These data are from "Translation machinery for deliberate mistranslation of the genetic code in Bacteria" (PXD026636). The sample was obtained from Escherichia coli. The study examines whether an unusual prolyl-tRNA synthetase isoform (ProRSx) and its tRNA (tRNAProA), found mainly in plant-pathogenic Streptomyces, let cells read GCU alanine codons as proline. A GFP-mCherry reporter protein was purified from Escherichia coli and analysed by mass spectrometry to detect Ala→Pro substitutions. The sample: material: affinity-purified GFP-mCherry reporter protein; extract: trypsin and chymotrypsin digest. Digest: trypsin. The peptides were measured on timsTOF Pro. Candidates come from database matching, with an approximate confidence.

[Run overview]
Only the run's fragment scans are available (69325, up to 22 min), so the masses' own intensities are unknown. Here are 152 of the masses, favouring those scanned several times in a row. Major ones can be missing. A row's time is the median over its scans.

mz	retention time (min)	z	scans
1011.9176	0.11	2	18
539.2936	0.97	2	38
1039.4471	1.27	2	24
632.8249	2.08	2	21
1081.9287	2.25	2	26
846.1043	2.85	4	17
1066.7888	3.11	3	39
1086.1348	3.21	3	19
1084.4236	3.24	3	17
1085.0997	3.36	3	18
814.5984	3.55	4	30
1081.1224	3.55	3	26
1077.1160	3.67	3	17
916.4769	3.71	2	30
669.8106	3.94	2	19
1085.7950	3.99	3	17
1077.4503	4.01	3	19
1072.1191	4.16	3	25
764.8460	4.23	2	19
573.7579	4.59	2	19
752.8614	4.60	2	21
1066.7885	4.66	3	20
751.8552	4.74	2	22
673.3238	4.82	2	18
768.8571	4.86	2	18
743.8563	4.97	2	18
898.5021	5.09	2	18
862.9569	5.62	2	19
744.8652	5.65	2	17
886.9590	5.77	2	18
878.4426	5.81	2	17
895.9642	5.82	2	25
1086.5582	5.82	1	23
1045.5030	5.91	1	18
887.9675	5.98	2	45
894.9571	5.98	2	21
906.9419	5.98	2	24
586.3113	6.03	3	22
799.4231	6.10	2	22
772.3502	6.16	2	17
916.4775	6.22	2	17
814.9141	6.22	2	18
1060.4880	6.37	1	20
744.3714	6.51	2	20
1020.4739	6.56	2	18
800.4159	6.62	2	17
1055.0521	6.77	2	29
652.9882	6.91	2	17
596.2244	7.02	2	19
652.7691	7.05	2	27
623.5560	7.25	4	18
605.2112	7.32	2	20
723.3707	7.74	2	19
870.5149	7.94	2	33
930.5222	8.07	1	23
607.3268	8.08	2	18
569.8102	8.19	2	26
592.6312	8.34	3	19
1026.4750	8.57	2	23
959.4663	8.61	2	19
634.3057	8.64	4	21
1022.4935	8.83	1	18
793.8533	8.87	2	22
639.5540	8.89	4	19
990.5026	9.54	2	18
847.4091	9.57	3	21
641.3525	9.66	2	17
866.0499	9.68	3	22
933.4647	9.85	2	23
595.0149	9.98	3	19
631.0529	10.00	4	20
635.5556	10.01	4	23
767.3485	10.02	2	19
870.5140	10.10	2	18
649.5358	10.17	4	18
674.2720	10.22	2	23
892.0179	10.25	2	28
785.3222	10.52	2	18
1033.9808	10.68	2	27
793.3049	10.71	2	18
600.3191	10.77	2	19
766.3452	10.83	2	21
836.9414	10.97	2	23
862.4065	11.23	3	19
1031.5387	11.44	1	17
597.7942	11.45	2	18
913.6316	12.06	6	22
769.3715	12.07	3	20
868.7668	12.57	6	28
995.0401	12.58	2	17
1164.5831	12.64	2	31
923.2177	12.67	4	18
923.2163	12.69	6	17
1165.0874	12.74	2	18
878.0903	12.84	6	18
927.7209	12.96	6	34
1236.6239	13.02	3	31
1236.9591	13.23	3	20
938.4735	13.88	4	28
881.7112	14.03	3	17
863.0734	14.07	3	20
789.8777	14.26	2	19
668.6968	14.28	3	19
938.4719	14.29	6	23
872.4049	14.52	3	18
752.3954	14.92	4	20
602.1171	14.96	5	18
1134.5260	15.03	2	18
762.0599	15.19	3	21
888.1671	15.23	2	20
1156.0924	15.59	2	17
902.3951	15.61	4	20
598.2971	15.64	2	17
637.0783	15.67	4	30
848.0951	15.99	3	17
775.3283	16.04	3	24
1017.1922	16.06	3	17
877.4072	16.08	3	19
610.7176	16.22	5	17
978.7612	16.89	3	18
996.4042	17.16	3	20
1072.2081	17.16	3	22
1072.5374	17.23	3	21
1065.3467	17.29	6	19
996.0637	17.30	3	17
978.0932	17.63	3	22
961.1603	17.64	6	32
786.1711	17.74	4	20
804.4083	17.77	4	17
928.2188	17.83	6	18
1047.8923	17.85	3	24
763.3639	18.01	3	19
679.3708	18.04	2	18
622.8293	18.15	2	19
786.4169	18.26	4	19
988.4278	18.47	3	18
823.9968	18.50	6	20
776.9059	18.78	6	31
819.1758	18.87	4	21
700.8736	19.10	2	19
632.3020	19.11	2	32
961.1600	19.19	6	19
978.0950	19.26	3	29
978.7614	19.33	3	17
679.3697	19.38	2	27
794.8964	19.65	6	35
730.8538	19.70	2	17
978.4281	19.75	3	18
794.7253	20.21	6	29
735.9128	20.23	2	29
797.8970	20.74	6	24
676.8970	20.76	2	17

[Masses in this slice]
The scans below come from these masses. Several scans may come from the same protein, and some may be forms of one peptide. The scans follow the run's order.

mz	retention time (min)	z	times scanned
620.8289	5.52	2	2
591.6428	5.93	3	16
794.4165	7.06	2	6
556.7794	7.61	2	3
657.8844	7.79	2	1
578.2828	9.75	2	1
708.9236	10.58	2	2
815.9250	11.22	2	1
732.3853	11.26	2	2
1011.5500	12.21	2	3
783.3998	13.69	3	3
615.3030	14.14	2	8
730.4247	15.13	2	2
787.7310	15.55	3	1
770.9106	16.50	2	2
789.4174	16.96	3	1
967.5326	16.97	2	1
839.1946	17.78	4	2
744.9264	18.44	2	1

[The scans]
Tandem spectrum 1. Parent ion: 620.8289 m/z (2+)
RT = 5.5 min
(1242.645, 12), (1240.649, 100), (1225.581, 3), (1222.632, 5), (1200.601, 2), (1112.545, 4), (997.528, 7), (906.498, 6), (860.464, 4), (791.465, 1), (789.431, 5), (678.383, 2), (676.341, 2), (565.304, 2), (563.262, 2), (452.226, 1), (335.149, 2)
Fragment ions: y2+ = 335.149, y4+ = 563.262, y5+ = 676.341, y6+ = 789.431, y7+ = 860.464, y8+ = 997.528, y9+ = 1112.545, b4+ = 452.226, b5+ = 565.304, b6+ = 678.383, b7+ = 791.465, b8+ = 906.498, parent+ = 1240.649
Suggested sequence: KDHALLIDC[Carbamidomethyl]R - firm, 99%
Source protein: Galactokinase (galK, P0A6T4)

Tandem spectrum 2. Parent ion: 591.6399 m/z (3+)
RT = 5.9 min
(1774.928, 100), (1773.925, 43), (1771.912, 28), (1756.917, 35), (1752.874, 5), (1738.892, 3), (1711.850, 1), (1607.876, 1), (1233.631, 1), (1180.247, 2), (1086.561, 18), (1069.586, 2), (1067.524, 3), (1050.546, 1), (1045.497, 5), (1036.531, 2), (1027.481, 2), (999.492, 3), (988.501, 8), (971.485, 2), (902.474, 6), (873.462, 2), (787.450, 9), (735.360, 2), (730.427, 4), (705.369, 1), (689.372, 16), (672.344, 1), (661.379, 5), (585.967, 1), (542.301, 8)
Fragment ions: y8+ = 873.462, b5+ = 542.301, b10+ = 971.485, parent-NH3+++ = 585.967
Suggested sequence: NARTVEAASALEQGDLK - tentative, 60%
Source protein: Galactokinase (galK, P0A6T4), if the peptide is right

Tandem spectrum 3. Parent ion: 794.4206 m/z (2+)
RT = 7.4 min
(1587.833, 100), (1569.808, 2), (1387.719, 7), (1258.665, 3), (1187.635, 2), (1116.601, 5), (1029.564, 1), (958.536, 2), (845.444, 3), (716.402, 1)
Fragment ions: y6+ = 716.402, y7+ = 845.444, y8+ = 958.536, y9+ = 1029.564, y10+ = 1116.601, y11+ = 1187.635, y12+ = 1258.665, y13+ = 1387.719, parent+ = 1587.833
Suggested sequence: TVEAASALEQGDLKR - firm, 99%
Source protein: Galactokinase (galK, P0A6T4)

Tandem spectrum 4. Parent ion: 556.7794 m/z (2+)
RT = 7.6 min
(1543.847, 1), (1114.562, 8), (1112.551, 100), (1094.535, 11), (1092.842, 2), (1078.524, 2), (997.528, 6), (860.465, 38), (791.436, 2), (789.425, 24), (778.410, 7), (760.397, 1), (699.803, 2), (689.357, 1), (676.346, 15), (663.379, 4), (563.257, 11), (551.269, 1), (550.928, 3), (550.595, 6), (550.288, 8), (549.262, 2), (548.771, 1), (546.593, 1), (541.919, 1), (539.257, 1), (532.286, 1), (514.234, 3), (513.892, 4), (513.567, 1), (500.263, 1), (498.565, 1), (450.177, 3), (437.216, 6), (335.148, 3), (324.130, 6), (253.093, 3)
Compared with scan 1, the neutral mass is about 128.10 Da lighter. The peaks in common include that scan's y2+, y4+, y5+, y6+, y7+ and y8+. Shifted by that mass: scan 1's b4+ to 324.130 (b3+ here), b5+ to 437.216 (b4+ here), b6+ to 550.288 (b5+ here), b7+ to 663.379 (b6+ here), b8+ to 778.410 (b7+ here).
Fragment ions: y2+ = 335.148, y3+ = 450.177, y4+ = 563.257, y5+ = 676.346, y6+ = 789.425, y7+ = 860.465, y8+ = 997.528, b2+ = 253.093, b3+ = 324.130, b4+ = 437.216, b5+ = 550.288, b6+ = 663.379, b7+ = 778.410, b5-H2O+ = 532.286, b7-H2O+ = 760.397, parent+ = 1112.551
Suggested sequence: DHALLIDC[Carbamidomethyl]R - firm, 99%
Source protein: Galactokinase (galK, P0A6T4)

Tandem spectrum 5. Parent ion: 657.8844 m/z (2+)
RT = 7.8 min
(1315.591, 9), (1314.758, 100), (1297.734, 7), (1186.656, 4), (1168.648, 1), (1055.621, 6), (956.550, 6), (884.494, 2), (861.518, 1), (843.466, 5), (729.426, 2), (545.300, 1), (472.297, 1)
Fragment ions: y5+ = 545.300, y7+ = 729.426, y8+ = 843.466, y9+ = 956.550, y10+ = 1055.621, y11+ = 1186.656, b4+ = 472.297, b8+ = 884.494, b11+ = 1168.648, parent+ = 1314.758
Suggested sequence: KMVINALNANVK - firm, 99%
Source protein: Malate synthase A (aceB, P08997)

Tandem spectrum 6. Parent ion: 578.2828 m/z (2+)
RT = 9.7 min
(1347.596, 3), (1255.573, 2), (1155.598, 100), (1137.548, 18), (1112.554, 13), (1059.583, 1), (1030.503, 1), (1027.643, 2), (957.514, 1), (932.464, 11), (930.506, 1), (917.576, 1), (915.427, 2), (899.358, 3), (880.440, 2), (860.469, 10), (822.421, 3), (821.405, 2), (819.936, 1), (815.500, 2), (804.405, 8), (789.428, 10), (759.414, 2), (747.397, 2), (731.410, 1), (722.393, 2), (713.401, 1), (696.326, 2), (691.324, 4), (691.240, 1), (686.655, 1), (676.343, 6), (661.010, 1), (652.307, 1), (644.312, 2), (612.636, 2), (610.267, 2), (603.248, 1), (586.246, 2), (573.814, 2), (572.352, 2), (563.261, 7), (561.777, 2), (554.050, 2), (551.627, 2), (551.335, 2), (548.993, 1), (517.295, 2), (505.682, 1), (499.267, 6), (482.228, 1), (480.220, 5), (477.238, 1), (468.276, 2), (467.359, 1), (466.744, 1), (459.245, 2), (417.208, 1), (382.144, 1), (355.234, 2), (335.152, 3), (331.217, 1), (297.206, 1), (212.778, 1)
Compared with scan 4, the neutral mass is about 43.01 Da heavier. Shared peaks include that scan's y2+, y4+, y5+, y6+ and y7+. Moved by the same mass: that scan's b4+ to 480.220, b7+ to 821.405.
Fragment ions: y2+ = 335.152, y4+ = 563.261, y5+ = 676.343, y6+ = 789.428, y7+ = 860.469, y8++ = 499.267, b4+ = 480.220, b7+ = 821.405, b8-H2O++ = 482.228
Suggested sequence: [Carbamyl]-DHALLIDC[Carbamidomethyl]R - good, 85%
Source protein: Galactokinase (galK, P0A6T4)

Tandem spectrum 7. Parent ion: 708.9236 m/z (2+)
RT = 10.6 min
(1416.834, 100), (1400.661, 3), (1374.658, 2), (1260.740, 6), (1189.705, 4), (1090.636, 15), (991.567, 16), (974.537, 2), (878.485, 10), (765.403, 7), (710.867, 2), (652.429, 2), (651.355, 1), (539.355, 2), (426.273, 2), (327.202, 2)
Fragment ions: y5+ = 651.355, y6+ = 765.403, y7+ = 878.485, y8+ = 991.567, y9+ = 1090.636, y10+ = 1189.705, y11+ = 1260.740, b4+ = 327.202, b5+ = 426.273, b6+ = 539.355, y8-NH3+ = 974.537, parent+ = 1416.834
Suggested sequence: GVAVVIINSNFKR - firm, 99%
Source protein: Galactokinase (galK, P0A6T4)

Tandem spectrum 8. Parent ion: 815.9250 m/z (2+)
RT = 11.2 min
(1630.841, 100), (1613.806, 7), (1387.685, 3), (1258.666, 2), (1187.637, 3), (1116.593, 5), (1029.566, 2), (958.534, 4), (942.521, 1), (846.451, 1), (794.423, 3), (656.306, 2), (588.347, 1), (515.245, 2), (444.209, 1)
Fragment ions: y5+ = 588.347, y8+ = 958.534, y9+ = 1029.566, y10+ = 1116.593, y11+ = 1187.637, y12+ = 1258.666, b4+ = 444.209, b5+ = 515.245, parent+ = 1630.841
Suggested sequence: [Carbamyl]-TVEAASALEQGDLKR - speculative, 35%
Source protein: Galactokinase (galK, P0A6T4), if the peptide is right

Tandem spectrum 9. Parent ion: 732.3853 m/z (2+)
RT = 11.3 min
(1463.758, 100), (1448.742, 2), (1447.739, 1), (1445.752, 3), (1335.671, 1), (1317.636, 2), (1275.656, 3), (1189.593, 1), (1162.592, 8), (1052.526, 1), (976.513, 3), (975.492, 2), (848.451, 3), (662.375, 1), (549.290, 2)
Fragment ions: y4+ = 549.290, y5+ = 662.375, y6+ = 848.451, y7+ = 976.513, y8+ = 1162.592, b8+ = 1052.526, b9+ = 1189.593, parent+ = 1463.758
Suggested sequence: TSIWQWIHHQK - firm, 99%
Source protein: Malate synthase A (aceB, P08997)

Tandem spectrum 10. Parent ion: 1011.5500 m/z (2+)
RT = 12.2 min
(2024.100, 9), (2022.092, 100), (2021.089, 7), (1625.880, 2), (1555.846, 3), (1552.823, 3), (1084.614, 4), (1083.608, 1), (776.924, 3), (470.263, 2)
Fragment ions: y10+ = 1083.608, y15+ = 1552.823, y15++ = 776.924, b5+ = 470.263, parent+ = 2022.092
Suggested sequence: GVELAPGESVPMVGVVEKPK - tentative, 60%
Source protein: UTP--glucose-1-phosphate uridylyltransferase (galU, P0AEP5), if the peptide is right

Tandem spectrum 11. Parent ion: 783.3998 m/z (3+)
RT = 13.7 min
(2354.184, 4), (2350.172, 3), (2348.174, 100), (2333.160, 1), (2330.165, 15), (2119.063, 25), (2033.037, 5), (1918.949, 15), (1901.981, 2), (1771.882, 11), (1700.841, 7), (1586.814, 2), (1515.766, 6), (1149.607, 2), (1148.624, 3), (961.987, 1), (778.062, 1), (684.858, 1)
Fragment ions: y11+ = 1148.624, y13++ = 684.858, y14+ = 1515.766, y15+ = 1586.814, y16+ = 1700.841, y17+ = 1771.882, y18+ = 1918.949, y20+ = 2119.063, parent+ = 2348.174
Suggested sequence: TQSLFANAFGYPATHTIQAPGR - good, 90%
Source protein: Galactokinase (galK, P0A6T4)

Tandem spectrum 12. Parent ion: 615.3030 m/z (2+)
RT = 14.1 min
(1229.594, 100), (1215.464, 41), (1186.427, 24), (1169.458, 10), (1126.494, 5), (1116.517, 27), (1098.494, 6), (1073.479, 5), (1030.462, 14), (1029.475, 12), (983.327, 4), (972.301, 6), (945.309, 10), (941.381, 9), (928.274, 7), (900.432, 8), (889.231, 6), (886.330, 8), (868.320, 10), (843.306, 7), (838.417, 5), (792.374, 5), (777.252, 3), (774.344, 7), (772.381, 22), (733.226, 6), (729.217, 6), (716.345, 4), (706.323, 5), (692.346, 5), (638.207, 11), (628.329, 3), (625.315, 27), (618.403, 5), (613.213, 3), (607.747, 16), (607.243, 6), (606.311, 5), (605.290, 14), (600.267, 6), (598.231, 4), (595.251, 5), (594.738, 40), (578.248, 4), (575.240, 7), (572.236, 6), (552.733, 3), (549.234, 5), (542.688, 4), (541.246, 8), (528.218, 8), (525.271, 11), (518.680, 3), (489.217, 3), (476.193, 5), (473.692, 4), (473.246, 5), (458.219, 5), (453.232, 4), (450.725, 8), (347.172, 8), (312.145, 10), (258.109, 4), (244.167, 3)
Fragment ions: y6+ = 772.381, y8+ = 1029.475, y9+ = 1116.517, b4+ = 458.219, y9-H2O+ = 1098.494, b5-NH3+ = 572.236, parent+ = 1229.594
Suggested sequence: ISQEMM[Oxidation]ALYK - tentative, 60% / ISQEM[Oxidation]MALYK - speculative, 30%
Source protein: Membrane protein insertase YidC (yidC, P65625)

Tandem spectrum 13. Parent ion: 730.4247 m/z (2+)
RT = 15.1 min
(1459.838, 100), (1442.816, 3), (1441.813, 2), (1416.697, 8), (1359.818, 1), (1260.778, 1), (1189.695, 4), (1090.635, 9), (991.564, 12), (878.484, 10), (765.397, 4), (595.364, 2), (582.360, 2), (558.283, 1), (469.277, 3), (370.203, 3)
Relative to scan 7, this peptide measures about 43.00 Da heavier. Shared peaks include that scan's y6+, y7+, y8+, y9+ and y10+. Shifted by that mass: that scan's b4+ to 370.203, b5+ to 469.277, b6+ to 582.360.
Fragment ions: y6+ = 765.397, y7+ = 878.484, y8+ = 991.564, y9+ = 1090.635, y10+ = 1189.695, y10++ = 595.364, y12+ = 1359.818, b4+ = 370.203, b5+ = 469.277, b6+ = 582.360, parent+ = 1459.838
Suggested sequence: [Carbamyl]-GVAVVIINSNFKR - fair, 80%
Source protein: Galactokinase (galK, P0A6T4), if the peptide is right

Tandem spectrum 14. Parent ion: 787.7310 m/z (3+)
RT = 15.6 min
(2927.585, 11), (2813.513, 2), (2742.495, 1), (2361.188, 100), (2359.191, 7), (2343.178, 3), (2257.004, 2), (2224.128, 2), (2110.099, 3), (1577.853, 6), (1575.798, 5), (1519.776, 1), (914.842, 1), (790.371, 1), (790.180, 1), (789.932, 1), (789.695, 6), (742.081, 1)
Fragment ions: y18+ = 2110.099, y19+ = 2224.128, parent+ = 2361.188
Suggested sequence: HNTLGTEFKAWLEEEMGIKK - tentative, 60%
Source protein: UTP--glucose-1-phosphate uridylyltransferase (galU, P0AEP5), if the peptide is right

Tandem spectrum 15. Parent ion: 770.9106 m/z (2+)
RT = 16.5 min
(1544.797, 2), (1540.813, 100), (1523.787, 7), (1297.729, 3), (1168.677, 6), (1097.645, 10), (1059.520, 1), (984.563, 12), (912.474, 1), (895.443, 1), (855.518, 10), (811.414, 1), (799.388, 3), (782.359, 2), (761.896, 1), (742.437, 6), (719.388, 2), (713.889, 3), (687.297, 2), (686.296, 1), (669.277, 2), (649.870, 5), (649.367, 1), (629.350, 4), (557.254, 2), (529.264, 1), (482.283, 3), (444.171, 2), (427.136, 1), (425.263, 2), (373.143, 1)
Fragment ions: y3+ = 425.263, y4+ = 482.283, y5+ = 629.350, y6+ = 742.437, y7+ = 855.518, y8+ = 984.563, y9+ = 1097.645, y10+ = 1168.677, y11+ = 1297.729, y11++ = 649.367, y12++ = 713.889, b4+ = 444.171, b5+ = 557.254, b6+ = 686.296, b7+ = 799.388, b8+ = 912.474, b9+ = 1059.520, b6-NH3+ = 669.277, b7-NH3+ = 782.359, b8-NH3+ = 895.443, a5+ = 529.264, parent-H2O++ = 761.896, parent+ = 1540.813
Suggested sequence: NEEALELLFGHLR - firm, 99%
Source protein: Chaperedoxin (cnoX, P77395)

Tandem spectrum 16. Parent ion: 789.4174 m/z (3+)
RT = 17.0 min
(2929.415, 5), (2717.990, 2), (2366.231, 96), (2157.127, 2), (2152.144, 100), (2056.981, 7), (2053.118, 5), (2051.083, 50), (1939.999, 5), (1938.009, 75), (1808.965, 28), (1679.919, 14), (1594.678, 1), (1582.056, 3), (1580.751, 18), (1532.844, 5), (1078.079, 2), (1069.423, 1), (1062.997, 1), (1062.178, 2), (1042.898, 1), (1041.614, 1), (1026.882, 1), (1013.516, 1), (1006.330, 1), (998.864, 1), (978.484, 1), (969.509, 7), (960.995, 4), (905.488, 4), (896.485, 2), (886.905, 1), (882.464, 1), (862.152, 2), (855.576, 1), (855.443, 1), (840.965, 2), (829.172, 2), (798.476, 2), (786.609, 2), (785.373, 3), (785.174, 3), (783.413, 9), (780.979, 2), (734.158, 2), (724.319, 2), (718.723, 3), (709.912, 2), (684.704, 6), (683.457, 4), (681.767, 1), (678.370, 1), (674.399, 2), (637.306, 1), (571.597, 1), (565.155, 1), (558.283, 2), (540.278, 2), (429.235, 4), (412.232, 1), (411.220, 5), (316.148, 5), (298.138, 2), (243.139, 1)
Fragment ions: y6+ = 683.457, y7+ = 798.476, y12++ = 674.399, y13++ = 709.912, y14+ = 1532.844, y15+ = 1679.919, y16+ = 1808.965, y17+ = 1938.009, y17++ = 969.509, y18+ = 2051.083, y19+ = 2152.144, b3+ = 316.148, b4+ = 429.235, b5+ = 558.283, y16-NH3++ = 896.485, y17-NH3++ = 960.995, b3-H2O+ = 298.138, b4-H2O+ = 411.220, parent-H2O+++ = 783.413, parent+ = 2366.231
Suggested sequence: DVTIEEFNAVAHELDPIVAKR - firm, 99%
Source protein: Galactokinase (galK, P0A6T4)

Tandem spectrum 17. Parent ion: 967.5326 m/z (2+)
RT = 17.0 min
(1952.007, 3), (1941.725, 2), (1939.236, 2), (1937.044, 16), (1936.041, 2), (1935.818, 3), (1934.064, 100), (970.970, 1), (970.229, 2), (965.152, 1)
Fragment ions: parent+ = 1934.064
Suggested sequence: KTFQEILAALGTGDALASK - tentative, 60%
Source protein: Chaperedoxin (cnoX, P77395), if the peptide is right

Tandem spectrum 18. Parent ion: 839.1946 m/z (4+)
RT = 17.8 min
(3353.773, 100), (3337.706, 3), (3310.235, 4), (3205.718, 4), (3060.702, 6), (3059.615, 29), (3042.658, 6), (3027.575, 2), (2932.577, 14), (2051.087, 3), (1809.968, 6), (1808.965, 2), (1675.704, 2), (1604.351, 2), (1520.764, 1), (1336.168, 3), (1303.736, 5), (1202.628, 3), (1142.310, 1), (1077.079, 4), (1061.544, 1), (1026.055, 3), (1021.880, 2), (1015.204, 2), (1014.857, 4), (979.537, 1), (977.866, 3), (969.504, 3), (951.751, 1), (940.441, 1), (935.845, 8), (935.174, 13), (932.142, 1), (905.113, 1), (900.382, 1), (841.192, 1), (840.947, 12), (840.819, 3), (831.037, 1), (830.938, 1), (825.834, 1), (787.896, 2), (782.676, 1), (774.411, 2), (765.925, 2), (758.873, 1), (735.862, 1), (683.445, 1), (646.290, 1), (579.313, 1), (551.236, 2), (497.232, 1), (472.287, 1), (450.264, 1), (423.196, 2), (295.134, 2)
Compared with scan 16, this peptide measures about 987.52 Da heavier. The peaks in common include that scan's y6+, y16+, y17++ and y18+.
Fragment ions: y6+ = 683.445, y16+ = 1808.965, y17++ = 969.504, y18+ = 2051.087, y18++ = 1026.055, y25+++ = 935.174, y26+++ = 977.866, y27+ = 3059.615, b3+ = 423.196, b10+ = 1202.628, b23++ = 1336.168, parent+ = 3353.773
Suggested sequence: FFQQPALRDVTIEEFNAVAHELDPIVAKR - good, 90%
Source protein: Galactokinase (galK, P0A6T4)

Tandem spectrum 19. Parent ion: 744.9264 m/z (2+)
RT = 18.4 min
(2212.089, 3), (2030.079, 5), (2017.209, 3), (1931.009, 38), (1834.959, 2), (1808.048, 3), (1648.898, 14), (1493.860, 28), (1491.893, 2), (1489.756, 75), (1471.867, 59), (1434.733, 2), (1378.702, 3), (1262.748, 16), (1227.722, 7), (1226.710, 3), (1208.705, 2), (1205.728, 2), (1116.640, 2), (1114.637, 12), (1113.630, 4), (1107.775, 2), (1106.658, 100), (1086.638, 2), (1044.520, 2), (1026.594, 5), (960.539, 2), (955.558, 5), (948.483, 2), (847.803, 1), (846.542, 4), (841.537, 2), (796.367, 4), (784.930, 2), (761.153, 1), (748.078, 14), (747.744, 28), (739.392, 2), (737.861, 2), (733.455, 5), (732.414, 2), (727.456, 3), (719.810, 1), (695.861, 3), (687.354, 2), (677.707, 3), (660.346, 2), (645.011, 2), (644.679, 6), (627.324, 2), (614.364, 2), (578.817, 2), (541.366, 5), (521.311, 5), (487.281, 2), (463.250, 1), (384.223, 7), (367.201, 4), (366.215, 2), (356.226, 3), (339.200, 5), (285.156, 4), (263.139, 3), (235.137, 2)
Fragment ions: y5+ = 541.366, y6+ = 727.456, y8+ = 955.558, y9+ = 1026.594, y10+ = 1113.630, y11+ = 1226.710, b2+ = 263.139, b4+ = 463.250, b8+ = 948.483, y11-H2O+ = 1208.705
Suggested sequence: YVLSADIWPLLAK - good, 90%
Source protein: UTP--glucose-1-phosphate uridylyltransferase (galU, P0AEP5)
Probably co-isolated: QVGVPYIIVFLNK [z=2] - b3+ = 285.156, b4+ = 384.223, y6+ = 733.455, y7+ = 846.542, y9+ = 1106.658, b10+ = 1116.640, y10+ = 1205.728, y11+ = 1262.748

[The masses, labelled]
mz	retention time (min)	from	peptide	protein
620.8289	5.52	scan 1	KDHALLIDC[Carbamidomethyl]R	galK
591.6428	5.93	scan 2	NARTVEAASALEQGDLK (uncertain)	galK, if the peptide is right
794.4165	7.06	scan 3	TVEAASALEQGDLKR	galK
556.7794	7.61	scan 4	DHALLIDC[Carbamidomethyl]R	galK
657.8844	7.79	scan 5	KMVINALNANVK	aceB
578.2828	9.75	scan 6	[Carbamyl]-DHALLIDC[Carbamidomethyl]R	galK
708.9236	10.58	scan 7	GVAVVIINSNFKR	galK
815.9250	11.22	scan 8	[Carbamyl]-TVEAASALEQGDLKR (only a guess)	galK, if the peptide is right
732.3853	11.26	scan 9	TSIWQWIHHQK	aceB
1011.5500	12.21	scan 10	GVELAPGESVPMVGVVEKPK (uncertain)	galU, if the peptide is right
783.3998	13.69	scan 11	TQSLFANAFGYPATHTIQAPGR	galK
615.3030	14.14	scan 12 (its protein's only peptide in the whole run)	ISQEMM[Oxidation]ALYK (site uncertain)	yidC (rests on one peptide)
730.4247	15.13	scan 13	[Carbamyl]-GVAVVIINSNFKR (uncertain)	galK, if the peptide is right
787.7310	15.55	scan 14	HNTLGTEFKAWLEEEMGIKK (uncertain)	galU, if the peptide is right
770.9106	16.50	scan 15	NEEALELLFGHLR	cnoX
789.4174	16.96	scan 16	DVTIEEFNAVAHELDPIVAKR	galK
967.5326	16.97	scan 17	KTFQEILAALGTGDALASK (uncertain)	cnoX, if the peptide is right
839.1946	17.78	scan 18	FFQQPALRDVTIEEFNAVAHELDPIVAKR	galK
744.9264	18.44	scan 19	YVLSADIWPLLAK	galU

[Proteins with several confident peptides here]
- Scans 1, 3, 4, 6, 7, 11, 16 and 18: 7 peptides of Galactokinase (galK, P0A6T4). These scans cover residues 7-28, 183-192, 204-216, 236-264 and 275-289 of its 382 residues. Scans 2, 8 and 13 may belong here too.
- Scans 5 and 9: 2 peptides of Malate synthase A (aceB, P08997). These scans cover residues 101-112 and 456-466 of its 533 residues.